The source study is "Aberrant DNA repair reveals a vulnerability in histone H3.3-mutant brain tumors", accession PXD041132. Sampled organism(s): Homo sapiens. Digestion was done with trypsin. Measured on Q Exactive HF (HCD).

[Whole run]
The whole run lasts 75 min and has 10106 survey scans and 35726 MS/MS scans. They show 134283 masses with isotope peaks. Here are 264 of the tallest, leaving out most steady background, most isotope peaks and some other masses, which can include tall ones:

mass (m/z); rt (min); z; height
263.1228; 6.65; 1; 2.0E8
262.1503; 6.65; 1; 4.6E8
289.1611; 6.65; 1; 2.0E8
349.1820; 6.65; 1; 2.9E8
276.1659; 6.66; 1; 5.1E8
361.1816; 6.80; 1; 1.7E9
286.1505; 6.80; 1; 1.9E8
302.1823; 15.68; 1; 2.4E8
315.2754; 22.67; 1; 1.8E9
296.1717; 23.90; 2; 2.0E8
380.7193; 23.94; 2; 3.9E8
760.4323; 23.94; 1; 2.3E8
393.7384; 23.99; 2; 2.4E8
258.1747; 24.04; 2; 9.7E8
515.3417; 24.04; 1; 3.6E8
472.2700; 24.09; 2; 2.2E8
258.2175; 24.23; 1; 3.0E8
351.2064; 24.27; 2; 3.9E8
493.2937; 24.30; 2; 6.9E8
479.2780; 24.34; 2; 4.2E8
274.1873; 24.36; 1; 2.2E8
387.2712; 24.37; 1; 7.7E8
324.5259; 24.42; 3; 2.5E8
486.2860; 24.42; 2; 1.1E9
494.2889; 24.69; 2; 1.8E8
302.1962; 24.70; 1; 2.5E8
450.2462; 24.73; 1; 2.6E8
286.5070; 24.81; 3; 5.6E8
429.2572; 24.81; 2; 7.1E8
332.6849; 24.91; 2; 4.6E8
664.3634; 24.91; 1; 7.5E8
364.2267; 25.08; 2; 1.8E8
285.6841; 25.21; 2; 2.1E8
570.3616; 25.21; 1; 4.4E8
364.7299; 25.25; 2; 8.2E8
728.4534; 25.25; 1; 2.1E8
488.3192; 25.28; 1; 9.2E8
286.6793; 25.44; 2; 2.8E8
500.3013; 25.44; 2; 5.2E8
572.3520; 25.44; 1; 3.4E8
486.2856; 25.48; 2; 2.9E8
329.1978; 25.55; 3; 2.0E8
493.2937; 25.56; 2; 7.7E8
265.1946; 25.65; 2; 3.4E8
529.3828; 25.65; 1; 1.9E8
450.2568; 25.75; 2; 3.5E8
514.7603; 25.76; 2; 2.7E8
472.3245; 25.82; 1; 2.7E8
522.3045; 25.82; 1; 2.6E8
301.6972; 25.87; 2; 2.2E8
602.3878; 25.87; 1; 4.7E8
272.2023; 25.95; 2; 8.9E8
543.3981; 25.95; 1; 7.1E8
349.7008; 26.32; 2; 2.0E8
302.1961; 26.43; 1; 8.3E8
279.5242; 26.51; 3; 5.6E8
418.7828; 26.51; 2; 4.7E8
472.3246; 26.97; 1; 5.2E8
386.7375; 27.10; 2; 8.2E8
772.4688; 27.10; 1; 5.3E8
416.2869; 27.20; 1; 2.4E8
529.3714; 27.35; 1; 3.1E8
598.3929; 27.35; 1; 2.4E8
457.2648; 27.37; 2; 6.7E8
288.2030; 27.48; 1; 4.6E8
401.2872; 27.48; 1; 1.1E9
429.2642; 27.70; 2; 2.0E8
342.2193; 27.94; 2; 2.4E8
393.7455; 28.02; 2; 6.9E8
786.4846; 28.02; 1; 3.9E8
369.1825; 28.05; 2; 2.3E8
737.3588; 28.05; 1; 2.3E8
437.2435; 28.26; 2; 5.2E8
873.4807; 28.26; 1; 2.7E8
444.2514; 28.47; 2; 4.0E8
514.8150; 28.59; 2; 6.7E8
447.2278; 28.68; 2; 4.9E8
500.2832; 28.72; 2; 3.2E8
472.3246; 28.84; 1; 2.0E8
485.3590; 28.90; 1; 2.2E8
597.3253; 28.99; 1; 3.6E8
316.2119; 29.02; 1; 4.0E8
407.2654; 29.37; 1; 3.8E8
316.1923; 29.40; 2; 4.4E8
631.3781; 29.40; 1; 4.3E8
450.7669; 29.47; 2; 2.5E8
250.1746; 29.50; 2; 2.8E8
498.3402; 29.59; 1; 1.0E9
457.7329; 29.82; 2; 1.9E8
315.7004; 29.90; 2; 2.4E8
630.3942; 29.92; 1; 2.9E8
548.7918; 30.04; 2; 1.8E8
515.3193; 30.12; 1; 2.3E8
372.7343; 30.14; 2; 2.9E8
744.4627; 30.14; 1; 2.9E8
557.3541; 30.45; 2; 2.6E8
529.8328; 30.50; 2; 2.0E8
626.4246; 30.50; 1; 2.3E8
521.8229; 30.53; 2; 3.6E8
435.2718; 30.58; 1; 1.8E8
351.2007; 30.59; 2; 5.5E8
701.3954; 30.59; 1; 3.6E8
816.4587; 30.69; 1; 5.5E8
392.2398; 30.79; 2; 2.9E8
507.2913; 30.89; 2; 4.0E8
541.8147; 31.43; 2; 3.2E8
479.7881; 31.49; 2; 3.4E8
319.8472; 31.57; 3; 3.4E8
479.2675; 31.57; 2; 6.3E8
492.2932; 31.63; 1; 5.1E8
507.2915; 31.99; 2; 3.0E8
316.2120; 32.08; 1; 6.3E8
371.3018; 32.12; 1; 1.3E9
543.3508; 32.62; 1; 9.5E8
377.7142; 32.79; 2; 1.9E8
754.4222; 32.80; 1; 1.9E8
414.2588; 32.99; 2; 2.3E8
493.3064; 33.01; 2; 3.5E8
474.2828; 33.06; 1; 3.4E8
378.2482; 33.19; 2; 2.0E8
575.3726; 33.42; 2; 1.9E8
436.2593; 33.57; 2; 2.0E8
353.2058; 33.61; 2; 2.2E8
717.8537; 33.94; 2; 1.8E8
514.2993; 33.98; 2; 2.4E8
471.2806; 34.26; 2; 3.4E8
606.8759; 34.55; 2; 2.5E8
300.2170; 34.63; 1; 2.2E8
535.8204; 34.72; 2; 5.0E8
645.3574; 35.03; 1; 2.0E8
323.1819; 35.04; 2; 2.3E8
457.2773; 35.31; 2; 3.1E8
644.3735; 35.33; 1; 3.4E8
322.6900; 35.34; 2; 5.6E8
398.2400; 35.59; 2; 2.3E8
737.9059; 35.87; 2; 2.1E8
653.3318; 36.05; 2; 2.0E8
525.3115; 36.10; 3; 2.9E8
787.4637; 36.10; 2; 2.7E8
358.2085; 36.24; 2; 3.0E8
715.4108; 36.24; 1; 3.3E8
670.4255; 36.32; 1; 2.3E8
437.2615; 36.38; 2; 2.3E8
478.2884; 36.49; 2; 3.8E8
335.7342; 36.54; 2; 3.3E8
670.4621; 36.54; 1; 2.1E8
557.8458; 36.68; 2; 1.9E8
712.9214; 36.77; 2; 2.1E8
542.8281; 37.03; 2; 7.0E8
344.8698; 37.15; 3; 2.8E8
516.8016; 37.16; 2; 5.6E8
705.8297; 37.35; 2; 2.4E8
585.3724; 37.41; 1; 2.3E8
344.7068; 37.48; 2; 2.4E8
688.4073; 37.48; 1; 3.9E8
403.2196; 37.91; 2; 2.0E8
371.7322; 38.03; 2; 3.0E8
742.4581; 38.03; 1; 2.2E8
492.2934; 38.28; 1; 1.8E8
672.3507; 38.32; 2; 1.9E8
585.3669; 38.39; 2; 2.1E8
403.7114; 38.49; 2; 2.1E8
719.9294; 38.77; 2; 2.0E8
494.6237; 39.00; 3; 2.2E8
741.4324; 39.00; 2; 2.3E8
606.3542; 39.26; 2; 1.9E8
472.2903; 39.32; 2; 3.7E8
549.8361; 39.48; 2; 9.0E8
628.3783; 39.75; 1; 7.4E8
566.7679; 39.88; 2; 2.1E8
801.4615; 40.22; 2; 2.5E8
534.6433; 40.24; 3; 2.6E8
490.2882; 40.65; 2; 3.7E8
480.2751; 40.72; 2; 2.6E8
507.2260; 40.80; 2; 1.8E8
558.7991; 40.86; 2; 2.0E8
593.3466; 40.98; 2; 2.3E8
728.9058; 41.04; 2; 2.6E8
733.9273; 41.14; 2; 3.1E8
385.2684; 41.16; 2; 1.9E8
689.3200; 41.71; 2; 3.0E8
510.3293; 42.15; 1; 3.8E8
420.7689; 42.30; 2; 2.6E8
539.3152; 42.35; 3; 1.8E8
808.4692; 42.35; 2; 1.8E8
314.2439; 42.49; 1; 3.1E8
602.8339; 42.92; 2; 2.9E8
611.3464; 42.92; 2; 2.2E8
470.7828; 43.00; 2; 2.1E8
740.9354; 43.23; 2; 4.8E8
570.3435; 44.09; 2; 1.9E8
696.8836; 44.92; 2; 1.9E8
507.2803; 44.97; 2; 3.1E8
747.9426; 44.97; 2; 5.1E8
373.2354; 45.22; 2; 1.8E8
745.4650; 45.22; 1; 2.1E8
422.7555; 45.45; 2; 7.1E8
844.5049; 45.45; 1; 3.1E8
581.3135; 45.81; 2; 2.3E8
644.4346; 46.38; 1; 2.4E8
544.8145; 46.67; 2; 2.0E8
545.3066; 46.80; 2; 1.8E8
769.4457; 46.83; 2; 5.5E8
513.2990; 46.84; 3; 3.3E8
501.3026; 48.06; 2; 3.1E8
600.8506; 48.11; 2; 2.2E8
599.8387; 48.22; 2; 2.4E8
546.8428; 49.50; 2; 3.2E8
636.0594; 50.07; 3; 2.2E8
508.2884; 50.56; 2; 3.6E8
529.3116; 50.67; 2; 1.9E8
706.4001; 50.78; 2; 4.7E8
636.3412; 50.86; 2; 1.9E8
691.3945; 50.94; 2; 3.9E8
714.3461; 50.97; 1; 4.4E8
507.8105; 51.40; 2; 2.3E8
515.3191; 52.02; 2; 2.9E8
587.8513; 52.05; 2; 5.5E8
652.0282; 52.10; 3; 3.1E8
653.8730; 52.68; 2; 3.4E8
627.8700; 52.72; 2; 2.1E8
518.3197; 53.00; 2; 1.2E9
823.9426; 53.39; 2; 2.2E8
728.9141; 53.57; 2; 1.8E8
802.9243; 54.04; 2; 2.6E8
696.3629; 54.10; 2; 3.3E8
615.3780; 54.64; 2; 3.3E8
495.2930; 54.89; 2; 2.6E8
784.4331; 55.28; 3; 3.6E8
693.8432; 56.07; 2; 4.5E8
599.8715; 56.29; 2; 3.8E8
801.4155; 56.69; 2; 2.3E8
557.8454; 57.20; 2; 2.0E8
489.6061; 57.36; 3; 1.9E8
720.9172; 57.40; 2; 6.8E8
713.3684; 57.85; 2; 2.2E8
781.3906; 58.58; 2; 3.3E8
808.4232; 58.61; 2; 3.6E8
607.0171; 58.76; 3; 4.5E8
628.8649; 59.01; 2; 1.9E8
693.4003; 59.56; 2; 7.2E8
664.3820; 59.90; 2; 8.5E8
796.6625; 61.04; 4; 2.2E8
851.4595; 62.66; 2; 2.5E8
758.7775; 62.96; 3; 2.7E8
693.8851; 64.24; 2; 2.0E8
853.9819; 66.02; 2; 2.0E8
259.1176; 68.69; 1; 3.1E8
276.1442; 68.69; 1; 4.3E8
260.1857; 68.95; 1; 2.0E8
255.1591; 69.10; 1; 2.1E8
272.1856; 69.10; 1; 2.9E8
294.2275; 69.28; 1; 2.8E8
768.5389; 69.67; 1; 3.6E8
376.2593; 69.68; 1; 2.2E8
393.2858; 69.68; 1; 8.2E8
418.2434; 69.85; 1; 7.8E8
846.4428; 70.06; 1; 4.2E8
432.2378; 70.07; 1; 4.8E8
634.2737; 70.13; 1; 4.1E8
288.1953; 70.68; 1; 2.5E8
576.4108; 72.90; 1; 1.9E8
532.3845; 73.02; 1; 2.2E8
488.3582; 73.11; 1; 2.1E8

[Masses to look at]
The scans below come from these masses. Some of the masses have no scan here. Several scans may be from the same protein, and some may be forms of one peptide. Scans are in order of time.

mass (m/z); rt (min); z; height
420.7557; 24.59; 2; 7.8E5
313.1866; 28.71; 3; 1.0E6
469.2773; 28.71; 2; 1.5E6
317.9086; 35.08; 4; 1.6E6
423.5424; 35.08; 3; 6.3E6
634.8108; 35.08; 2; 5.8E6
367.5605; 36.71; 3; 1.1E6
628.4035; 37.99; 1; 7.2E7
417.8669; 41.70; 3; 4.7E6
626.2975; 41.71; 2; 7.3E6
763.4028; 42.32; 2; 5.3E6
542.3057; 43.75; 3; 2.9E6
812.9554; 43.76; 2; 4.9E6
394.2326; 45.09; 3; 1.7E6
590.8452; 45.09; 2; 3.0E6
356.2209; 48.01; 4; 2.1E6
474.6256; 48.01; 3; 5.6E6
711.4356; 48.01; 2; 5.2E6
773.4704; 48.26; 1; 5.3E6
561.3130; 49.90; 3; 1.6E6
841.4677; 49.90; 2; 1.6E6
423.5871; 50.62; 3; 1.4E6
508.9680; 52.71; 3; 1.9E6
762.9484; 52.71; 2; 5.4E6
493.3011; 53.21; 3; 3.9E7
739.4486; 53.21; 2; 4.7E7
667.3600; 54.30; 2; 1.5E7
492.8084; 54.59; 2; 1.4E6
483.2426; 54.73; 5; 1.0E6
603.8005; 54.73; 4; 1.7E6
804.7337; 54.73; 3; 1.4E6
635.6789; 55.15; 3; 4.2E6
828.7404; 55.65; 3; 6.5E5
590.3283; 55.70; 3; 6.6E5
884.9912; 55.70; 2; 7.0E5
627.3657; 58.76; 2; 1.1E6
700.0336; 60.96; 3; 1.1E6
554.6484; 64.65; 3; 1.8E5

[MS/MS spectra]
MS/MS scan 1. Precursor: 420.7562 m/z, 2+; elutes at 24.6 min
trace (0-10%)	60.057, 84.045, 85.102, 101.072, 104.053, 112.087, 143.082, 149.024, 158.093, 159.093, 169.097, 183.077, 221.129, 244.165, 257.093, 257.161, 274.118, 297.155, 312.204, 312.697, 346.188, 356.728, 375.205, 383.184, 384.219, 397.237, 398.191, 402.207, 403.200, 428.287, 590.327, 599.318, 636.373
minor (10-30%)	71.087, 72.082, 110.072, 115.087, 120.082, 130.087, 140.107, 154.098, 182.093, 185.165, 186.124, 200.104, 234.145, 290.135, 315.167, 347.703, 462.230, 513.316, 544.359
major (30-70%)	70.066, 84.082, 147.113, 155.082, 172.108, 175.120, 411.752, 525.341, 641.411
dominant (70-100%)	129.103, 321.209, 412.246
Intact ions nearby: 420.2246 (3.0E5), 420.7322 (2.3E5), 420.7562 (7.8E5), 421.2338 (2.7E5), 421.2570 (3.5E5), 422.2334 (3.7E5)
Rank 1: QAPGK[+56.0262]RK
Probability correct: 85%
Runners-up: anything else (15%)
Fragment ions:
* 70.066 = Imm-P
* 84.045 = Imm-Q-NH3
* 84.082 = Imm-K-NH3
* 101.072 = a1+
* 112.087 = Imm-R-NH3
* 129.103 = y1-H2O+
* 130.087 = y1-NH3+
* 147.113 = y1+
* 155.082 = PG internal
* 169.097 = AP internal
* 172.108 = a2+
* 182.093 = b2-H2O+
* 183.077 = b2-NH3+
* 200.104 = b2+
* 297.155 = b3+
* 312.697 = y5-NH3++
* 321.209 = y5++
* 347.703 = b6++
* 356.728 = y6++
* 411.752 = precursor-H2O++
* 412.246 = precursor-NH3++
* 544.359 = y4+
* 641.411 = y5+

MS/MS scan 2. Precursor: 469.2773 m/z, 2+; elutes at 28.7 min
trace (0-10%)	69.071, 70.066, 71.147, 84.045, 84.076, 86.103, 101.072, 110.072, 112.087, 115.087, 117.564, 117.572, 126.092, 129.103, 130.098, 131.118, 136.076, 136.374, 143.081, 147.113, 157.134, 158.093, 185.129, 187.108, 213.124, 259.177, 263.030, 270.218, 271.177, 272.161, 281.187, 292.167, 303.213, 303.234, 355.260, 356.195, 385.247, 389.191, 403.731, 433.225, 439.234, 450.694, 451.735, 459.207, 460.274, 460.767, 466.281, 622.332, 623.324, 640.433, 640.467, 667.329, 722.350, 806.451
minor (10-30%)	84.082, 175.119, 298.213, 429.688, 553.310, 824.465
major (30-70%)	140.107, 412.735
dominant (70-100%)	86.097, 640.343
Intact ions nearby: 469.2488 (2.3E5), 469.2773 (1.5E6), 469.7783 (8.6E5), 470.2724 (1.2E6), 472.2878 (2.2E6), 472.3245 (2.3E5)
Rank 1: IK[+56.0262]SSYKR
Probability correct: 90%
Fragment ions:
* 84.082 = Imm-K-NH3
* 86.097 = Imm-L/I
* 112.087 = Imm-R-NH3
* 136.076 = Imm-Y
* 158.093 = y1-NH3+
* 175.119 = y1+
* 270.218 = a2+
* 272.161 = K[+56.0262]S internal
* 281.187 = b2-NH3+
* 292.167 = YK internal
* 298.213 = b2+
* 303.213 = y2+
* 385.247 = b3+
* 403.731 = y6-H2O++
* 412.735 = y6++
* 460.274 = precursor-H2O++
* 460.767 = precursor-NH3++
* 466.281 = y3+
* 553.310 = y4+
* 622.332 = y5-H2O+
* 640.343 = y5+
* 806.451 = y6-H2O+
* 824.465 = y6+

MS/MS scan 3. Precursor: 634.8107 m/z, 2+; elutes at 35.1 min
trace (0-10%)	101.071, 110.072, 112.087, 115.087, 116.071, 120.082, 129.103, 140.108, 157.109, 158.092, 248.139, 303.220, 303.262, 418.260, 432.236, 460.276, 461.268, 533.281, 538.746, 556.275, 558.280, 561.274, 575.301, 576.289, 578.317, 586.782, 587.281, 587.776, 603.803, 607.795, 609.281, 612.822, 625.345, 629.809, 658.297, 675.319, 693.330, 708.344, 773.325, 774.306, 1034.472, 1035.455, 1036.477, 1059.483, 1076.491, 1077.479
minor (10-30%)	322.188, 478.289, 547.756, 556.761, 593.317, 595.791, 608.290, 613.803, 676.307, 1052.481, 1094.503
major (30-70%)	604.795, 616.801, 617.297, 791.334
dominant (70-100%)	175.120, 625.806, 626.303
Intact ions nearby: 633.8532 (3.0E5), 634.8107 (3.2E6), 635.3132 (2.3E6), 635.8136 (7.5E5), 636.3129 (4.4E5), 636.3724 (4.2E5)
Rank 1: QFREDDFRR
Probability correct: 99%
Fragment ions:
* 101.071 = a1+
* 112.087 = Imm-R-NH3
* 120.082 = Imm-F
* 157.109 = y1-H2O+
* 158.092 = y1-NH3+
* 175.120 = y1+
* 248.139 = a2+
* 432.236 = b3+
* 460.276 = y3-H2O+
* 461.268 = y3-NH3+
* 478.289 = y3+
* 533.281 = a4+
* 538.746 = b8-H2O++
* 547.756 = b8++
* 561.274 = b4+
* 575.301 = y4-H2O+
* 576.289 = y4-NH3+
* 593.317 = y4+
* 625.806 = precursor-H2O++
* 626.303 = precursor-NH3++
* 658.297 = b5-H2O+
* 676.307 = b5+
* 708.344 = y5+
* 773.325 = b6-H2O+
* 774.306 = b6-NH3+
* 791.334 = b6+
* 1076.491 = b8-H2O+
* 1077.479 = b8-NH3+
* 1094.503 = b8+

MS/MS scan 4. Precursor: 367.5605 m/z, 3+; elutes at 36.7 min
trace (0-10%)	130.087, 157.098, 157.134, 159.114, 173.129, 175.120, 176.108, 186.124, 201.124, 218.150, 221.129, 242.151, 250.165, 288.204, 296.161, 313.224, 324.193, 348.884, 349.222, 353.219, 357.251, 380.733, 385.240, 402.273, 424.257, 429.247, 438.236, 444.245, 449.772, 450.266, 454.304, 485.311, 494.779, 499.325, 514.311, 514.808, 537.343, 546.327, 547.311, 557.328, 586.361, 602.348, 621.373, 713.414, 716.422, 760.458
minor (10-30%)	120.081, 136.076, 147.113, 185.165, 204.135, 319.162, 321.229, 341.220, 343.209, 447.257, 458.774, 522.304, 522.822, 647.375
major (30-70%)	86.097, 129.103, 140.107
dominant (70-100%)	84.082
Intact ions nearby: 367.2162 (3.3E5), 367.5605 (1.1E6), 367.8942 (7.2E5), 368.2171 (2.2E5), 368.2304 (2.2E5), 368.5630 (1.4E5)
Rank 1: K[+56.0262]GVITVKDGK
Probability correct: 85%
Runners-up: anything else (15%)
Fragment ions:
* 84.082 = Imm-K-NH3
* 86.097 = Imm-L/I
* 129.103 = y1-H2O+
* 130.087 = y1-NH3+
* 147.113 = y1+
* 157.134 = a1+
* 186.124 = y2-H2O+
* 204.135 = y2+
* 242.151 = b2+
* 313.224 = a3+
* 319.162 = y3+
* 324.193 = y6++
* 341.220 = b3+
* 380.733 = y7++
* 429.247 = y4-H2O+
* 444.245 = TVKD internal
* 447.257 = y4+
* 449.772 = y9-H2O++
* 450.266 = y9-NH3++
* 454.304 = b4+
* 458.774 = y9++
* 537.343 = b5-H2O+
* 546.327 = y5+
* 647.375 = y6+
* 760.458 = y7+

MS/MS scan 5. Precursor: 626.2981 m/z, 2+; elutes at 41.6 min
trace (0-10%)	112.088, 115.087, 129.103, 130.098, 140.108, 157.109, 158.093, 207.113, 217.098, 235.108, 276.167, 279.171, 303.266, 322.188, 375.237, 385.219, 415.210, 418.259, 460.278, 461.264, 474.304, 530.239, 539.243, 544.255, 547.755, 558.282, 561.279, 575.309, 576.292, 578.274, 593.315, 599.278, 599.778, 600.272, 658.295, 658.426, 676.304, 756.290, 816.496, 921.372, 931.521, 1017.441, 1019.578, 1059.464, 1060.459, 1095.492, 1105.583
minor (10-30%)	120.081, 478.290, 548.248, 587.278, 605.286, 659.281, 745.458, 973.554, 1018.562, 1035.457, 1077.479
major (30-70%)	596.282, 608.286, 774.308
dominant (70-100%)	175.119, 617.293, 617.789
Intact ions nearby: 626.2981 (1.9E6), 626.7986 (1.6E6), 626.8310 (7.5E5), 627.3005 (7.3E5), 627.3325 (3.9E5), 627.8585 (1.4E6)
Relative to scan 3, this peptide measures about 17.03 Da lighter. Shared peaks include that scan's y1+, y3+ and y4+. Shifted by that mass: scan 3's b3+ to 415.210, b4+ to 544.255, b5+ to 659.281, b6+ to 774.308, b8+ to 1077.479.
Rank 1: [-17.0265]-QFREDDFRR
Probability correct: 99%
Fragment ions:
* 112.088 = Imm-R-NH3
* 120.081 = Imm-F
* 157.109 = y1-H2O+
* 158.093 = y1-NH3+
* 175.119 = y1+
* 415.210 = b3+
* 460.278 = y3-H2O+
* 461.264 = y3-NH3+
* 478.290 = y3+
* 530.239 = b8-H2O++
* 539.243 = b8++
* 544.255 = b4+
* 548.248 = FRED internal
* 575.309 = y4-H2O+
* 576.292 = y4-NH3+
* 593.315 = y4+
* 617.293 = precursor-H2O++
* 617.789 = precursor-NH3++
* 659.281 = b5+
* 756.290 = b6-H2O+
* 774.308 = b6+
* 921.372 = b7+
* 1059.464 = b8-H2O+
* 1060.459 = b8-NH3+
* 1077.479 = b8+

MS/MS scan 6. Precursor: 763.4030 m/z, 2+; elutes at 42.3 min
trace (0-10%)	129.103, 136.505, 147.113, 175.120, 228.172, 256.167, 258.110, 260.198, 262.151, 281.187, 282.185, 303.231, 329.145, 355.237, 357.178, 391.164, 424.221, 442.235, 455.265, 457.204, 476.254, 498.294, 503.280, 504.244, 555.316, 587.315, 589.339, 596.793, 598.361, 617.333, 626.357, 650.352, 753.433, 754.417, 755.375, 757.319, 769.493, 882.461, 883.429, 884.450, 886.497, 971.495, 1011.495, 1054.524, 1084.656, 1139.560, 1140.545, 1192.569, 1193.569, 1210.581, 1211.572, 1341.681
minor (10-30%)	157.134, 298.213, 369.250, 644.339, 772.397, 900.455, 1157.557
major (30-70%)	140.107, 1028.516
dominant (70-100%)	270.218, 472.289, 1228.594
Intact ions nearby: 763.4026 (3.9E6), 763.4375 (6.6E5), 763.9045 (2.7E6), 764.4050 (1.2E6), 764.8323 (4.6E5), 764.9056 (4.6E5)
Rank 1: K[+56.0262]IAEGAQQGDPLSR
Probability correct: 85%
Runners-up: anything else (15%)
Fragment ions:
* 157.134 = a1+
* 175.120 = y1+
* 258.110 = AEG internal
* 262.151 = y2+
* 270.218 = a2+
* 281.187 = b2-NH3+
* 298.213 = b2+
* 329.145 = AEGA internal
* 369.250 = b3+
* 455.265 = y4-NH3+
* 472.289 = y4+
* 498.294 = b4+
* 555.316 = b5+
* 587.315 = y5+
* 598.361 = a6+
* 626.357 = b6+
* 644.339 = y6+
* 754.417 = b7+
* 755.375 = y7-NH3+
* 772.397 = y7+
* 883.429 = y8-NH3+
* 900.455 = y8+
* 971.495 = y9+
* 1011.495 = y10-NH3+
* 1028.516 = y10+
* 1054.524 = b10+
* 1157.557 = y11+
* 1210.581 = y12-H2O+
* 1211.572 = y12-NH3+
* 1228.594 = y12+
* 1341.681 = y13+

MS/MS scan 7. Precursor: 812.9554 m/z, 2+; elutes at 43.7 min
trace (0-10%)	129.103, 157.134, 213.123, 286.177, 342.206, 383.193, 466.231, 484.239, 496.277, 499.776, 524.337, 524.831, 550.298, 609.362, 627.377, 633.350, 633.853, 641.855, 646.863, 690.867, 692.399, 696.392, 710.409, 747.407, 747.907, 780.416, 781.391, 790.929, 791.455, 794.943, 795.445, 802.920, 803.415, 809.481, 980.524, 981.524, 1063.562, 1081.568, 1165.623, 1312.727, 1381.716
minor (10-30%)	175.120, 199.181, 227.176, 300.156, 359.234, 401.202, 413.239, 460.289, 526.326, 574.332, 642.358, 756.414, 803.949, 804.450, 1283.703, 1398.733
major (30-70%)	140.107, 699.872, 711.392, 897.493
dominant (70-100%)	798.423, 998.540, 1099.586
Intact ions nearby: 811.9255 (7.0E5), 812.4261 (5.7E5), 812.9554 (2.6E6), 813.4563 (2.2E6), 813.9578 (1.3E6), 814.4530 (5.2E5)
Rank 1: LLDK[+56.0262]TTVSHNTK[+56.0262]R
Probability correct: 90%
Fragment ions:
* 175.120 = y1+
* 199.181 = a2+
* 227.176 = b2+
* 286.177 = K[+56.0262]T internal
* 300.156 = DK[+56.0262] internal
* 342.206 = b3+
* 383.193 = DK[+56.0262]T-H2O internal
* 401.202 = DK[+56.0262]T internal
* 413.239 = LDK[+56.0262] internal
* 460.289 = y3+
* 499.776 = y8++
* 526.326 = b4+
* 550.298 = y9++
* 574.332 = y4+
* 609.362 = b5-H2O+
* 627.377 = b5+
* 633.350 = y10-H2O++
* 633.853 = y10-H2O++ M+1
* 642.358 = y10++
* 690.867 = y11-H2O++
* 699.872 = y11++
* 710.409 = b6-H2O+
* 711.392 = y5+
* 747.407 = y12-H2O++
* 747.907 = y12-NH3++
* 756.414 = y12++
* 780.416 = y6-H2O+
* 781.391 = y6-NH3+
* 798.423 = y6+
* 803.949 = precursor-H2O++
* 804.450 = precursor-NH3++
* 809.481 = b7-H2O+
* 897.493 = y7+
* 980.524 = y8-H2O+
* 998.540 = y8+
* 1081.568 = y9-H2O+
* 1099.586 = y9+
* 1165.623 = b10+
* 1283.703 = y10+
* 1381.716 = y11-NH3+
* 1398.733 = y11+

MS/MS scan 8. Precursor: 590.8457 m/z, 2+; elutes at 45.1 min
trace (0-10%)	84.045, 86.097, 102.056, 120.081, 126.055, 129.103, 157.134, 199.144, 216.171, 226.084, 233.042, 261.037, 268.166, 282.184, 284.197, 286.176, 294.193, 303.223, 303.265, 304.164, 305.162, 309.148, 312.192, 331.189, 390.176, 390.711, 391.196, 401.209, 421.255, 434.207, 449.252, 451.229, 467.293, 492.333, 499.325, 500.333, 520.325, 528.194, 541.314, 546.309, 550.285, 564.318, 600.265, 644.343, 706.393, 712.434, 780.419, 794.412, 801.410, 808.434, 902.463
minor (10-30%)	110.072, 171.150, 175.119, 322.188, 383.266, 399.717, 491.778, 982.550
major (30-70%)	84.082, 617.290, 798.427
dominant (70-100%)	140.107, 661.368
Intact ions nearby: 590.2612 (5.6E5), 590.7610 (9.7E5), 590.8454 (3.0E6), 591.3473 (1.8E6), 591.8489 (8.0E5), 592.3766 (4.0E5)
Rank 1: VVK[+56.0262]HPIFER
Probability correct: 90%
Fragment ions:
* 84.045 = Imm-E-H2O
* 86.097 = Imm-L/I
* 102.056 = Imm-E
* 110.072 = Imm-H
* 120.081 = Imm-F
* 171.150 = a2+
* 175.119 = y1+
* 199.144 = b2+
* 284.197 = VK[+56.0262] internal
* 294.193 = K[+56.0262]H-CO internal
* 304.164 = y2+
* 322.188 = K[+56.0262]H internal
* 331.189 = y5++
* 383.266 = b3+
* 390.711 = y6-H2O++
* 399.717 = y6++
* 421.255 = VK[+56.0262]H internal
* 434.207 = y3-NH3+
* 451.229 = y3+
* 491.778 = y7++
* 492.333 = a4+
* 520.325 = b4+
* 541.314 = y8++
* 546.309 = y4-H2O+
* 564.318 = y4+
* 644.343 = y5-NH3+
* 661.368 = y5+
* 780.419 = y6-H2O+
* 798.427 = y6+
* 982.550 = y7+

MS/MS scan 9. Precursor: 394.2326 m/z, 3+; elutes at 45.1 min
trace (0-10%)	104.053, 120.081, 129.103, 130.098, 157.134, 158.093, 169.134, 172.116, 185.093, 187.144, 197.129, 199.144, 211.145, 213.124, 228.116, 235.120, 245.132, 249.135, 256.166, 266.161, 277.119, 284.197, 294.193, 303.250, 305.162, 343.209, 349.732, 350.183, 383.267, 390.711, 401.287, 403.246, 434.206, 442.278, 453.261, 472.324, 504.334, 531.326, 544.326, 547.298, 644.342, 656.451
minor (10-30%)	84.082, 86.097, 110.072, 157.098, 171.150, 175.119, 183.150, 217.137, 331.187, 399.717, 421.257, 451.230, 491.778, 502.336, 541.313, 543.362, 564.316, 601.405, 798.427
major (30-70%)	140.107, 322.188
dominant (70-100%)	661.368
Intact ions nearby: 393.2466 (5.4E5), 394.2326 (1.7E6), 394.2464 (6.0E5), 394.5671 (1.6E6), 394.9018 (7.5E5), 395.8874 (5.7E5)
The same neutral mass as scan 8, in a different charge state and at about the same time. Shared peaks include scan 8's y3+, y4+, y5+, y5++, y6+, y6++, y7++ and y8++.
Rank 1: VVK[+56.0262]HPIFER
Probability correct: 80%
Runners-up: VVK[+56.0262]HPIEFR (5%)
Fragment ions, assuming the first:
* 86.097 = Imm-L/I
* 110.072 = Imm-H
* 120.081 = Imm-F
* 158.093 = y1-NH3+
* 171.150 = a2+
* 175.119 = y1+
* 183.150 = PI-CO internal
* 199.144 = b2+
* 211.145 = PI internal
* 235.120 = HP internal
* 277.119 = FE internal
* 284.197 = VK[+56.0262] internal
* 294.193 = K[+56.0262]H-CO internal
* 322.188 = K[+56.0262]H internal
* 331.187 = y5++
* 383.267 = b3+
* 390.711 = y6-H2O++
* 399.717 = y6++
* 421.257 = VK[+56.0262]H internal
* 434.206 = y3-NH3+
* 451.230 = y3+
* 491.778 = y7++
* 541.313 = y8++
* 564.316 = y4+
* 644.342 = y5-NH3+
* 661.368 = y5+
* 798.427 = y6+

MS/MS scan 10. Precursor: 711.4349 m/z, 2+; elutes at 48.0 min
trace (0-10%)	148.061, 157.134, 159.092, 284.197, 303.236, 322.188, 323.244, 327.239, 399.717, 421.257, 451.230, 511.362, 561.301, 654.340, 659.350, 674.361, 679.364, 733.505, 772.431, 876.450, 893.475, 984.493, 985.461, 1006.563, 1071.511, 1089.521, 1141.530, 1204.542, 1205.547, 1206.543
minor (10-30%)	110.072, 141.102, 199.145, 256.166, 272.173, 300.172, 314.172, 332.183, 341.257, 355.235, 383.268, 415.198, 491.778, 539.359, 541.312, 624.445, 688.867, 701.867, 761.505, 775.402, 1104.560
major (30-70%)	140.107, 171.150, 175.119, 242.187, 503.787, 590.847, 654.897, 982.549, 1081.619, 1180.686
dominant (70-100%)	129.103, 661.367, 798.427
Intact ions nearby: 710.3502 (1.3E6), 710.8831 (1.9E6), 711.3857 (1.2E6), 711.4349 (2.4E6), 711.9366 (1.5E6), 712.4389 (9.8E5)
Against scan 8, the neutral mass is about 241.18 Da heavier. Shared peaks include that scan's y1+, y3+, y5+, y6+, y6++, y7+, y7++ and y8++. Moved by the same mass: that scan's b3+ to 624.445 (b5+ here), b4+ to 761.505 (b6+ here).
Rank 1: IKVVK[+56.0262]HPIFER
Probability correct: 90%
Fragment ions:
* 110.072 = Imm-H
* 171.150 = VV-CO internal
* 175.119 = y1+
* 199.145 = VV internal
* 242.187 = b2+
* 284.197 = VK[+56.0262] internal
* 322.188 = K[+56.0262]H internal
* 323.244 = b3-H2O+
* 327.239 = KVV internal
* 341.257 = b3+
* 383.268 = VVK[+56.0262] internal
* 399.717 = y6++
* 421.257 = VK[+56.0262]H internal
* 451.230 = y3+
* 491.778 = y7++
* 511.362 = KVVK[+56.0262] internal
* 541.312 = y8++
* 590.847 = y9++
* 624.445 = b5+
* 654.897 = y10++
* 661.367 = y5+
* 733.505 = a6+
* 761.505 = b6+
* 798.427 = y6+
* 982.549 = y7+
* 1081.619 = y8+
* 1180.686 = y9+

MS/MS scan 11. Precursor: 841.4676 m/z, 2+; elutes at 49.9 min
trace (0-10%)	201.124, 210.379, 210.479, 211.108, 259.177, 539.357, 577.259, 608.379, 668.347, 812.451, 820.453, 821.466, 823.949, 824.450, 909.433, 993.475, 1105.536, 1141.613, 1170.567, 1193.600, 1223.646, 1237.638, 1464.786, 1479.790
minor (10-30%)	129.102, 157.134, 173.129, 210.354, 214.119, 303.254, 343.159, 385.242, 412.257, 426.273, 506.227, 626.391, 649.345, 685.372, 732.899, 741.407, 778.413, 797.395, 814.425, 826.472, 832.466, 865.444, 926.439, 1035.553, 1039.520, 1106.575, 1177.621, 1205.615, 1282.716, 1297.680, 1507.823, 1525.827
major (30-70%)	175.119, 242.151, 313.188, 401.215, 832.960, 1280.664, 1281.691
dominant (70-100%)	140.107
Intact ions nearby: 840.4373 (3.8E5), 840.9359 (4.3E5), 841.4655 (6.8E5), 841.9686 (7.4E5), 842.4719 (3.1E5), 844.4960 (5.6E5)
Rank 1: SIK[+56.0262]GK[+56.0262]LEEQRPER
Probability correct: 90%
Fragment ions:
* 173.129 = a2+
* 175.119 = y1+
* 201.124 = b2+
* 242.151 = K[+56.0262]G internal
* 385.242 = b3+
* 401.215 = y3+
* 426.273 = K[+56.0262]GK[+56.0262] internal
* 539.357 = IK[+56.0262]GK[+56.0262] internal
* 608.379 = b5-H2O+
* 626.391 = b5+
* 649.345 = y10++
* 668.347 = y5-NH3+
* 685.372 = y5+
* 732.899 = y11-NH3++
* 741.407 = y11++
* 797.395 = y6-NH3+
* 814.425 = y6+
* 832.466 = precursor-H2O++
* 832.960 = precursor-NH3++
* 926.439 = y7-NH3+
* 1039.520 = y8-NH3+
* 1223.646 = y9-NH3+
* 1280.664 = y10-NH3+
* 1281.691 = b10+
* 1297.680 = y10+
* 1464.786 = y11-NH3+
* 1507.823 = b12+

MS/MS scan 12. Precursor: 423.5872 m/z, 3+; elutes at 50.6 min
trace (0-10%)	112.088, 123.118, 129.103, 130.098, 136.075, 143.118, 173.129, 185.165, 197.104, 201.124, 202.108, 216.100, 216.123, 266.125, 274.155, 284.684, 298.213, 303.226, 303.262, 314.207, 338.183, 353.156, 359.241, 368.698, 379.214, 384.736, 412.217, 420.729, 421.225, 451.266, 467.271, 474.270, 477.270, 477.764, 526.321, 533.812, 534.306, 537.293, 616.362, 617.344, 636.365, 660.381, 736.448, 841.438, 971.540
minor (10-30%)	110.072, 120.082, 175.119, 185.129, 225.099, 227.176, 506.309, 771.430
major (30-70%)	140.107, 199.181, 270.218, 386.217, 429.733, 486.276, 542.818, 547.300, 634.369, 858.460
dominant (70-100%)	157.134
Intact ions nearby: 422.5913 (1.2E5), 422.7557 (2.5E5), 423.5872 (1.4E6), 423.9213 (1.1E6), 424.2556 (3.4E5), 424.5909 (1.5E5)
Rank 1: ALLLSHQFK[+56.0262]R
Probability correct: 90%
Fragment ions:
* 110.072 = Imm-H
* 112.088 = Imm-R-NH3
* 120.082 = Imm-F
* 157.134 = a2+
* 173.129 = LS-CO internal
* 175.119 = y1+
* 185.129 = b2+
* 197.104 = SH-CO internal
* 199.181 = LL-CO internal
* 201.124 = LS internal
* 225.099 = SH internal
* 227.176 = LL internal
* 266.125 = HQ internal
* 270.218 = a3+
* 298.213 = b3+
* 314.207 = LLS internal
* 338.183 = LSH internal
* 353.156 = SHQ internal
* 359.241 = y2+
* 386.217 = y5++
* 420.729 = y6-H2O++
* 421.225 = y6-NH3++
* 429.733 = y6++
* 451.266 = LLSH internal
* 477.270 = y7-H2O++
* 477.764 = y7-NH3++
* 486.276 = y7++
* 506.309 = y3+
* 533.812 = y8-H2O++
* 534.306 = y8-NH3++
* 542.818 = y8++
* 616.362 = y4-H2O+
* 617.344 = y4-NH3+
* 634.369 = y4+
* 771.430 = y5+
* 841.438 = y6-NH3+
* 858.460 = y6+
* 971.540 = y7+

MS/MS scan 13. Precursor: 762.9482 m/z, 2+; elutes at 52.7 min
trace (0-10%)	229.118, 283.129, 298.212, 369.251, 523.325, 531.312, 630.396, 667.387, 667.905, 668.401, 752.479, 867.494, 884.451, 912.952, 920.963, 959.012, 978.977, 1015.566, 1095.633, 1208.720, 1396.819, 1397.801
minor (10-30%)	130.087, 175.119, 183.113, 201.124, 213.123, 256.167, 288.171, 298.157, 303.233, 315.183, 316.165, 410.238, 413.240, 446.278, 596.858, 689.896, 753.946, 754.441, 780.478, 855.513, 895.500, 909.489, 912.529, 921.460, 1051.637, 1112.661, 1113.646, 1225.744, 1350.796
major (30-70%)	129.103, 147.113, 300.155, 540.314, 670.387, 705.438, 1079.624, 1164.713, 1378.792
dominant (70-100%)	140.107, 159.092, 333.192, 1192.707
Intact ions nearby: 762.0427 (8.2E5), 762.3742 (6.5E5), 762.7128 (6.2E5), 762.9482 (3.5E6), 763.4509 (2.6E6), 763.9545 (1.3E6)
Rank 1: DK[+56.0262]ITRPGAK[+56.0262]LWK
Probability correct: 90%
Fragment ions:
* 129.103 = y1-H2O+
* 130.087 = y1-NH3+
* 147.113 = y1+
* 159.092 = Imm-W
* 256.167 = AK[+56.0262] internal
* 283.129 = b2-NH3+
* 298.212 = K[+56.0262]I internal
* 300.155 = b2+
* 315.183 = y2-H2O+
* 316.165 = y2-NH3+
* 333.192 = y2+
* 369.251 = AK[+56.0262]L internal
* 410.238 = PGAK[+56.0262] internal
* 413.240 = b3+
* 446.278 = y3+
* 523.325 = PGAK[+56.0262]L internal
* 531.312 = b9-H2O++
* 540.314 = b9++
* 596.858 = b10++
* 630.396 = y4+
* 670.387 = b5+
* 689.896 = b11++
* 705.438 = y11++
* 753.946 = precursor-H2O++
* 754.441 = precursor-NH3++
* 855.513 = y7+
* 895.500 = b8+
* 1079.624 = b9+
* 1095.633 = y9-NH3+
* 1112.661 = y9+
* 1164.713 = a10+
* 1192.707 = b10+
* 1208.720 = y10-NH3+
* 1225.744 = y10+
* 1350.796 = a11+
* 1378.792 = b11+

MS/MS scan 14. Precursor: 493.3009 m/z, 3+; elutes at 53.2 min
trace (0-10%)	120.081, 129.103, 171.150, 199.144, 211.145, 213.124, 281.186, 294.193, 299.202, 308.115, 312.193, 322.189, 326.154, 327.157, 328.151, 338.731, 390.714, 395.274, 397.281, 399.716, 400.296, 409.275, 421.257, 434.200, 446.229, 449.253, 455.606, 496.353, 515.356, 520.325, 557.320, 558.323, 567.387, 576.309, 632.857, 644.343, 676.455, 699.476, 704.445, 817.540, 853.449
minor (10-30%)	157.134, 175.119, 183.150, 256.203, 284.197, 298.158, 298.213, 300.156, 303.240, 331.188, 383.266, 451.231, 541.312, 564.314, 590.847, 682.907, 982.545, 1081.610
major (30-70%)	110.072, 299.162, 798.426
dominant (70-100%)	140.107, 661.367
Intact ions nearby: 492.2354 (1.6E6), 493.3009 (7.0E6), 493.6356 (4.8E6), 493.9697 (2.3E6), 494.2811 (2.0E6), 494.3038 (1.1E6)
Against scan 10, this peptide measures about 56.03 Da heavier. The peaks in common include that scan's y3+, y5+, y6+, y6++, y7+, y8+, y8++ and y9++. Shifted by that mass, divided by the ion's charge: that scan's b2+ to 298.213, b3+ to 397.281, y10++ to 682.907.
Rank 1: IK[+56.0262]VVK[+56.0262]HPIFER
Probability correct: 90%
Fragment ions:
* 110.072 = Imm-H
* 120.081 = Imm-F
* 175.119 = y1+
* 183.150 = PI-CO internal
* 199.144 = b3++
* 211.145 = PI internal
* 256.203 = K[+56.0262]V-CO internal
* 281.186 = b2-NH3+
* 284.197 = K[+56.0262]V internal
* 294.193 = K[+56.0262]H-CO internal
* 298.213 = b2+
* 322.189 = K[+56.0262]H internal
* 331.188 = y5++
* 383.266 = K[+56.0262]VV internal
* 390.714 = y6-H2O++
* 397.281 = b3+
* 399.716 = y6++
* 421.257 = VK[+56.0262]H internal
* 434.200 = y3-NH3+
* 451.231 = y3+
* 455.606 = y10+++
* 496.353 = b4+
* 520.325 = VVK[+56.0262]H internal
* 541.312 = y8++
* 564.314 = y4+
* 567.387 = K[+56.0262]VVK[+56.0262] internal
* 590.847 = y9++
* 644.343 = y5-NH3+
* 661.367 = y5+
* 682.907 = y10++
* 798.426 = y6+
* 982.545 = y7+
* 1081.610 = y8+

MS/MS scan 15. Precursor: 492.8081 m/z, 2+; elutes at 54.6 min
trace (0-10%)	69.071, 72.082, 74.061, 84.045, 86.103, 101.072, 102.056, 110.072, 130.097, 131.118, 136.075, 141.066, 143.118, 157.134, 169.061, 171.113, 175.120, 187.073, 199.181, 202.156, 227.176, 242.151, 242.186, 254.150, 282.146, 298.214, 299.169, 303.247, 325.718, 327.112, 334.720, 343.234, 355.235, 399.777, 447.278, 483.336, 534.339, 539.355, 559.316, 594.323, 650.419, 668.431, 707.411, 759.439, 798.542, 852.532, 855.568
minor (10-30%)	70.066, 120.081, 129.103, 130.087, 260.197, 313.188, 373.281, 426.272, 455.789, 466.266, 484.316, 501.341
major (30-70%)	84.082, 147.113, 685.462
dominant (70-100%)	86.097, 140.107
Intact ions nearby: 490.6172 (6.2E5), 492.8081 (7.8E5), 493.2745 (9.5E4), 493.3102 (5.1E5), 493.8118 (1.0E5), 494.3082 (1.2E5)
Rank 1: EGIK[+56.0262]QLLK
Probability correct: 90%
Fragment ions:
* 84.045 = Imm-E-H2O
* 84.082 = Imm-K-NH3
* 86.097 = Imm-L/I
* 101.072 = Imm-Q
* 102.056 = a1+
* 129.103 = y1-H2O+
* 130.087 = y1-NH3+
* 143.118 = GI-CO internal
* 147.113 = y1+
* 169.061 = b2-H2O+
* 171.113 = GI internal
* 187.073 = b2+
* 199.181 = LL-CO internal
* 227.176 = LL internal
* 242.151 = QL internal
* 242.186 = y2-H2O+
* 260.197 = y2+
* 282.146 = b3-H2O+
* 298.214 = IK[+56.0262] internal
* 313.188 = K[+56.0262]Q internal
* 334.720 = y5-NH3++
* 343.234 = y5++
* 355.235 = GIK[+56.0262] internal
* 373.281 = y3+
* 399.777 = y6++
* 426.272 = IK[+56.0262]Q internal
* 466.266 = b4-H2O+
* 484.316 = y4-NH3+
* 501.341 = y4+
* 539.355 = IK[+56.0262]QL internal
* 594.323 = b5-H2O+
* 668.431 = y5-NH3+
* 685.462 = y5+
* 707.411 = b6-H2O+
* 798.542 = y6+
* 855.568 = y7+

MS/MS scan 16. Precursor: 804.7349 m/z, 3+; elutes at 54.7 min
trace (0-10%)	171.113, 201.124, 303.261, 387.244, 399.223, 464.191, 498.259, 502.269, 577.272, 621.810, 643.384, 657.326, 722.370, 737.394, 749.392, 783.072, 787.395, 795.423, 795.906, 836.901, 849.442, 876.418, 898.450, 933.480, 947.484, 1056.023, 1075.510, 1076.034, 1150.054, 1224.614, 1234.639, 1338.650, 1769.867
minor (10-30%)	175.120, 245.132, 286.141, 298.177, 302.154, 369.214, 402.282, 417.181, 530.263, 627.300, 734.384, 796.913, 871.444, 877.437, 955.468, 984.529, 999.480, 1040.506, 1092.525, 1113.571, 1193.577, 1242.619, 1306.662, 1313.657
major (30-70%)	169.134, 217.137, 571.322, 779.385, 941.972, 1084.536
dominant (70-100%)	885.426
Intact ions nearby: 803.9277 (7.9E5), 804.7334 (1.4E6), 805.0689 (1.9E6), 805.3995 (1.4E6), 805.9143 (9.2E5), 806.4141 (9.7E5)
Rank 1: IMGLDLPDGGHLTHGYMSDVKR
Probability correct: 99%
Fragment ions:
* 171.113 = GL internal
* 175.120 = y1+
* 217.137 = a2+
* 245.132 = b2+
* 286.141 = GLD internal
* 302.154 = b3+
* 399.223 = GLDL internal
* 402.282 = y3+
* 417.181 = MGLD internal
* 464.191 = PDGGH internal
* 502.269 = a5+
* 530.263 = b5+
* 577.272 = PDGGHL internal
* 722.370 = y12++
* 779.385 = y14++
* 836.901 = y15++
* 876.418 = y16-H2O++
* 885.426 = y16++
* 898.450 = y7+
* 941.972 = y17++
* 955.468 = y8+
* 999.480 = y18++
* 1056.023 = y19++
* 1075.510 = y9-NH3+
* 1084.536 = y20++
* 1092.525 = y9+
* 1150.054 = y21++
* 1193.577 = y10+
* 1306.662 = y11+

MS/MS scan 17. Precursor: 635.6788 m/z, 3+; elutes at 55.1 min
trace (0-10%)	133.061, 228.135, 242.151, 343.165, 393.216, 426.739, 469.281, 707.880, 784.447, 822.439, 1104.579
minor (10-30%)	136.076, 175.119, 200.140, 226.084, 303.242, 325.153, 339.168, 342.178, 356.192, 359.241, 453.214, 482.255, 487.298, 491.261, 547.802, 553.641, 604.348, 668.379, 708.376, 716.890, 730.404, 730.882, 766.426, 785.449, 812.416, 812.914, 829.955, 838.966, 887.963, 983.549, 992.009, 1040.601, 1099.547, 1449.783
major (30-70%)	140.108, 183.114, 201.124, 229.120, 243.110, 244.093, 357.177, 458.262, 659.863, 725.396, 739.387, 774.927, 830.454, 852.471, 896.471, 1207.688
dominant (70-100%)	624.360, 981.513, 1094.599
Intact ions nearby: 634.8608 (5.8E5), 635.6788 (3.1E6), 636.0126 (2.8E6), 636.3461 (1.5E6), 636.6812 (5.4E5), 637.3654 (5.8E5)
Rank 1: IDQVNQLLELDHQK[+56.0262]R
Probability correct: 90%
Fragment ions:
* 175.119 = y1+
* 200.140 = QV-CO internal
* 201.124 = a2+
* 228.135 = QV internal
* 229.120 = b2+
* 242.151 = QL internal
* 243.110 = NQ internal
* 244.093 = DQ internal
* 339.168 = b3-H2O+
* 342.178 = QVN internal
* 343.165 = DQV internal
* 356.192 = NQL internal
* 357.177 = b3+
* 359.241 = y2+
* 426.739 = y6++
* 469.281 = NQLL internal
* 482.255 = y7-H2O++
* 487.298 = y3+
* 491.261 = y7++
* 547.802 = y8++
* 604.348 = y9++
* 624.360 = y4+
* 659.863 = y10-NH3++
* 668.379 = y10++
* 716.890 = y11-NH3++
* 725.396 = y11++
* 739.387 = y5+
* 774.927 = y12++
* 829.955 = y13-H2O++
* 830.454 = y13-NH3++
* 838.966 = y13++
* 852.471 = y6+
* 887.963 = y14-NH3++
* 896.471 = y14++
* 981.513 = y7+
* 1094.599 = y8+
* 1207.688 = y9+
* 1449.783 = y11+

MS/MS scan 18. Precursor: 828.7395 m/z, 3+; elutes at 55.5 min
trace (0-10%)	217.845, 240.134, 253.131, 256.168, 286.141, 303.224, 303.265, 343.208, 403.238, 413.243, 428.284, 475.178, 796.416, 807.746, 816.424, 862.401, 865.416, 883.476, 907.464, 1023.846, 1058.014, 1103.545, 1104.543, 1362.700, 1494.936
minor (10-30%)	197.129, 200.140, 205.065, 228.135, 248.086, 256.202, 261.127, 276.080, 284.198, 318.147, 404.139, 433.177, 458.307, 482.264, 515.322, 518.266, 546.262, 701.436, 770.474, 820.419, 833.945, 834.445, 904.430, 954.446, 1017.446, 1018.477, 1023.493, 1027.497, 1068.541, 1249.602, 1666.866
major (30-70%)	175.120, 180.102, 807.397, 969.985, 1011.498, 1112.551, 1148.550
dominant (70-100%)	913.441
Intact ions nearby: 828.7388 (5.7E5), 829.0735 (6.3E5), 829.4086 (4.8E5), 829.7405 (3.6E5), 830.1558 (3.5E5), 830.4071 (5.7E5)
Rank 1: IM[+15.9949]GLDLPDGGHLTHGYMSDVK[+56.0262]R
Probability correct: 85%
Runners-up: anything else (15%)
Fragment ions:
* 175.120 = y1+
* 197.129 = b2-CH4SO+
* 205.065 = M[+15.9949]G internal
* 256.202 = VK[+56.0262]-CO internal
* 261.127 = b2+
* 284.198 = VK[+56.0262] internal
* 286.141 = GLD internal
* 318.147 = b3+
* 433.177 = M[+15.9949]GLD internal
* 458.307 = y3+
* 482.264 = b5-CH4SO+
* 518.266 = a5+
* 546.262 = b5+
* 807.397 = y14++
* 904.430 = y16-H2O++
* 913.441 = y16++
* 969.985 = y17++
* 1011.498 = y8+
* 1018.477 = y18-H2O++
* 1027.497 = y18++
* 1103.545 = y20-H2O++
* 1112.551 = y20++
* 1148.550 = y9+
* 1249.602 = y10+
* 1362.700 = y11+

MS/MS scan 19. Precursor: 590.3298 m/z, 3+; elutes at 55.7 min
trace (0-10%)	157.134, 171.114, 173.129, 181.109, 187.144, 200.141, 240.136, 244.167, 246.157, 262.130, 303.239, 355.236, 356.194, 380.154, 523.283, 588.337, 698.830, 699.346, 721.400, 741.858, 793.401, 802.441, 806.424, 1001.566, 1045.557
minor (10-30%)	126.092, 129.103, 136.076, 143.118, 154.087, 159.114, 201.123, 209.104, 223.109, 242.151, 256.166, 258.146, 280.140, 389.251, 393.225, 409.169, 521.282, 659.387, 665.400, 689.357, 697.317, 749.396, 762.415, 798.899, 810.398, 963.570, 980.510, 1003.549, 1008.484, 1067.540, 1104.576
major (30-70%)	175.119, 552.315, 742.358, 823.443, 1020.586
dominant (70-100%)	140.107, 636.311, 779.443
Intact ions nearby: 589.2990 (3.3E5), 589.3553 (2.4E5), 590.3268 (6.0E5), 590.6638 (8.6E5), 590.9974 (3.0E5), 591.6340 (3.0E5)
Rank 1: HAALQDIGK[+56.0262]NIYTIR
Probability correct: 90%
Fragment ions:
* 136.076 = Imm-Y
* 143.118 = IG-CO internal
* 171.114 = IG internal
* 175.119 = y1+
* 181.109 = a2+
* 209.104 = b2+
* 242.151 = LQ internal
* 256.166 = AAL internal
* 262.130 = b3-H2O+
* 280.140 = b3+
* 355.236 = IGK[+56.0262] internal
* 356.194 = GK[+56.0262]N internal
* 389.251 = y3+
* 393.225 = b4+
* 521.282 = b5+
* 552.315 = y4+
* 636.311 = b6+
* 665.400 = y5+
* 721.400 = a7+
* 749.396 = b7+
* 762.415 = y6-NH3+
* 779.443 = y6+
* 806.424 = b8+
* 963.570 = y7+
* 1020.586 = y8+
* 1104.576 = b10+

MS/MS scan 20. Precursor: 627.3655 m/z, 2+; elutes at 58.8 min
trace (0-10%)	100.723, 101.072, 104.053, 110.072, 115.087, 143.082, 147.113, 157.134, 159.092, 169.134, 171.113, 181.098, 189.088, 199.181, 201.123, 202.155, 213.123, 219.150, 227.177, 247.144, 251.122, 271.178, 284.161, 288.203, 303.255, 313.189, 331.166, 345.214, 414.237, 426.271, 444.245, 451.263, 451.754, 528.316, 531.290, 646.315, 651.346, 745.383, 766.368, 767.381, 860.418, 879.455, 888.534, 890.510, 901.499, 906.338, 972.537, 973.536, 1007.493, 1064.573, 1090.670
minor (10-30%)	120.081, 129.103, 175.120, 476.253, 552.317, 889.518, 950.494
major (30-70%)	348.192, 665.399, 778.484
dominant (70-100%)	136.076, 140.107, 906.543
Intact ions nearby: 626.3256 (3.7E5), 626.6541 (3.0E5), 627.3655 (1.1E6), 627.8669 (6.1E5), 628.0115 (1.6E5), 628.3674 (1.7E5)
Rank 1: YK[+56.0262]QLLTYIR
Probability correct: 90%
Fragment ions:
* 101.072 = Imm-Q
* 136.076 = Imm-Y
* 175.120 = y1+
* 199.181 = LL-CO internal
* 227.177 = LL internal
* 271.178 = y2-NH3+
* 288.203 = y2+
* 313.189 = K[+56.0262]Q internal
* 331.166 = b2-NH3+
* 348.192 = b2+
* 426.271 = K[+56.0262]QL internal
* 451.263 = y3+
* 476.253 = b3+
* 552.317 = y4+
* 665.399 = y5+
* 778.484 = y6+
* 888.534 = y7-H2O+
* 889.518 = y7-NH3+
* 906.543 = y7+
* 1090.670 = y8+

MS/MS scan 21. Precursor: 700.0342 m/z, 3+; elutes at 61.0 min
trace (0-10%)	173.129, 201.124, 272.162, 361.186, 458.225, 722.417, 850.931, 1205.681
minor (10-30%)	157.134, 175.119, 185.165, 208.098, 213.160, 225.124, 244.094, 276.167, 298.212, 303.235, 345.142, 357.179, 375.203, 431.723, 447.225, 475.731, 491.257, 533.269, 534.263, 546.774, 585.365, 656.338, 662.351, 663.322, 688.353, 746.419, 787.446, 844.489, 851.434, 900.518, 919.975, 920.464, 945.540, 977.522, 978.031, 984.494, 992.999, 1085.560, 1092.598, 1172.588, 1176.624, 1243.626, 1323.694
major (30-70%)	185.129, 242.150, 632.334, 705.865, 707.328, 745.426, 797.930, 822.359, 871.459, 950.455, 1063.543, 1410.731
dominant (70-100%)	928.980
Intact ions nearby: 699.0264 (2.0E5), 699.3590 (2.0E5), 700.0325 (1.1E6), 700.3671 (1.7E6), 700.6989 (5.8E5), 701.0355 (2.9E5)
Rank 1: LQDFK[+56.0262]SFLLKDSETSQR
Probability correct: 90%
Fragment ions:
* 175.119 = y1+
* 225.124 = b2-NH3+
* 242.150 = b2+
* 244.094 = QD internal
* 272.162 = K[+56.0262]S internal
* 357.179 = b3+
* 447.225 = DFK[+56.0262] internal
* 475.731 = y8++
* 491.257 = y4+
* 662.351 = y11++
* 705.865 = y12++
* 707.328 = y6+
* 797.930 = y13++
* 822.359 = y7+
* 871.459 = y14++
* 919.975 = y15-H2O++
* 920.464 = y15-NH3++
* 928.980 = y15++
* 950.455 = y8+
* 984.494 = y16-NH3++
* 992.999 = y16++
* 1063.543 = y9+
* 1176.624 = y10+
* 1323.694 = y11+
* 1410.731 = y12+

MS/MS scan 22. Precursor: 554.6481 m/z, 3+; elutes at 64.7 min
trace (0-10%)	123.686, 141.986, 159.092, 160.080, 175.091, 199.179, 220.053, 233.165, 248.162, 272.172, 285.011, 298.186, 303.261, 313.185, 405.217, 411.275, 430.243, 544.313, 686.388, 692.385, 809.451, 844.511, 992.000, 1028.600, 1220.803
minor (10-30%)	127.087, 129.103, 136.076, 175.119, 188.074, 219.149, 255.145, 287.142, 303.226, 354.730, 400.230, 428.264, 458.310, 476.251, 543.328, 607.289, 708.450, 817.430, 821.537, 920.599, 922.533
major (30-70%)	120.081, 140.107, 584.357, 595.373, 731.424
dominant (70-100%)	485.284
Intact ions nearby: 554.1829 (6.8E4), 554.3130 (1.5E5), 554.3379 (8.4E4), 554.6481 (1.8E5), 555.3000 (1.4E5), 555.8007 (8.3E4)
Rank 1: YGK[+56.0262]AMPLIFVGGVPR as its M+1 isotope
Probability correct: 90%
Fragment ions:
* 120.081 = Imm-F
* 136.076 = Imm-Y
* 175.119 = y1+
* 255.145 = y2-NH3+
* 272.172 = y2+
* 313.185 = GK[+56.0262]A internal
* 405.217 = b3+
* 428.264 = y4+
* 476.251 = b4+
* 485.284 = y5+
* 584.357 = y6+
* 607.289 = b5+
* 686.388 = b13-H2O++
* 731.424 = y7+
* 817.430 = b7+
* 844.511 = y8+

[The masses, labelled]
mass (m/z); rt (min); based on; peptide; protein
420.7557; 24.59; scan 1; QAPGK[+56.0262]RK; DNAJB11
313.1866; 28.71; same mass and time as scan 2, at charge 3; IK[+56.0262]SSYKR; VDAC2
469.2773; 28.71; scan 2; IK[+56.0262]SSYKR; VDAC2
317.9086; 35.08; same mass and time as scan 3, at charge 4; QFREDDFRR; SHMT2
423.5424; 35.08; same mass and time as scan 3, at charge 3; QFREDDFRR; SHMT2
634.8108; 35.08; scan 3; QFREDDFRR; SHMT2
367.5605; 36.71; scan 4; K[+56.0262]GVITVKDGK; HSPD1
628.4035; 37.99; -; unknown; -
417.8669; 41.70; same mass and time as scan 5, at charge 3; [-17.0265]-QFREDDFRR; SHMT2
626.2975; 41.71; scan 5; [-17.0265]-QFREDDFRR; SHMT2
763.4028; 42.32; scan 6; K[+56.0262]IAEGAQQGDPLSR; NAGK
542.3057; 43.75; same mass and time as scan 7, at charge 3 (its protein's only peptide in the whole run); LLDK[+56.0262]TTVSHNTK[+56.0262]R; CYB5R1 (rests on one peptide)
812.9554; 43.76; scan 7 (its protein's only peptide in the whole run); LLDK[+56.0262]TTVSHNTK[+56.0262]R; CYB5R1 (rests on one peptide)
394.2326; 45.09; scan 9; VVK[+56.0262]HPIFER (uncertain); DNAJB11, if the peptide is right
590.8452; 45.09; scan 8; VVK[+56.0262]HPIFER; DNAJB11
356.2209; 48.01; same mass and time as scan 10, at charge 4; IKVVK[+56.0262]HPIFER; DNAJB11
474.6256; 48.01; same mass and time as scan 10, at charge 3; IKVVK[+56.0262]HPIFER; DNAJB11
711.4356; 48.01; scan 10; IKVVK[+56.0262]HPIFER; DNAJB11
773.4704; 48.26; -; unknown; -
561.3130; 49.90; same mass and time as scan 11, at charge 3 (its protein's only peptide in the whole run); SIK[+56.0262]GK[+56.0262]LEEQRPER; TPT1 (rests on one peptide)
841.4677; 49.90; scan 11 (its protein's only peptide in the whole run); SIK[+56.0262]GK[+56.0262]LEEQRPER; TPT1 (rests on one peptide)
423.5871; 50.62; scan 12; ALLLSHQFK[+56.0262]R; TMEM201
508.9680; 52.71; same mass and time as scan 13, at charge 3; DK[+56.0262]ITRPGAK[+56.0262]LWK; DNAJB11
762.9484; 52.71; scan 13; DK[+56.0262]ITRPGAK[+56.0262]LWK; DNAJB11
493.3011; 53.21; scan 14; IK[+56.0262]VVK[+56.0262]HPIFER; DNAJB11
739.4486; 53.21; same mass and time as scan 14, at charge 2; IK[+56.0262]VVK[+56.0262]HPIFER; DNAJB11
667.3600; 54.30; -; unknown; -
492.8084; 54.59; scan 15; EGIK[+56.0262]QLLK; DNAJB11 (or a close relative)
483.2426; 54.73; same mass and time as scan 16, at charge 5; IMGLDLPDGGHLTHGYMSDVKR; SHMT2
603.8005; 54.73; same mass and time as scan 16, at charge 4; IMGLDLPDGGHLTHGYMSDVKR; SHMT2
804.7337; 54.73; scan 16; IMGLDLPDGGHLTHGYMSDVKR; SHMT2
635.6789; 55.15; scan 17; IDQVNQLLELDHQK[+56.0262]R; COPS2
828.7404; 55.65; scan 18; IM[+15.9949]GLDLPDGGHLTHGYMSDVK[+56.0262]R; SHMT2
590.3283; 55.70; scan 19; HAALQDIGK[+56.0262]NIYTIR; NOB1
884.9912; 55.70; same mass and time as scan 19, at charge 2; HAALQDIGK[+56.0262]NIYTIR; NOB1
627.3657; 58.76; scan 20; YK[+56.0262]QLLTYIR; COPS2
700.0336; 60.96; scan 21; LQDFK[+56.0262]SFLLKDSETSQR; SHMT2
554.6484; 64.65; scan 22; YGK[+56.0262]AMPLIFVGGVPR as its M+1 isotope; TPST2

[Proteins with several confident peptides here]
- Scans 1, 8, 10, 13, 14 and 15: 5 peptides of DnaJ homolog subfamily B member 11 (DNAJB11, Q9UBS4). These scans cover residues 162-168, 243-253, 290-301 and 337-344 of its 358 residues. 1 of the peptides could also come from a close relative. Scan 9 may belong here too.
- Scans 3, 5, 16, 18 and 21: 3 peptides of Serine hydroxymethyltransferase, mitochondrial (SHMT2, P34897). These scans cover residues 161-182, 435-443 and 465-481 of its 504 residues.
- Scans 17 and 20: 2 peptides of COP9 signalosome complex subunit 2 (COPS2, P61201). These scans cover residues 92-100 and 402-416 of its 443 residues.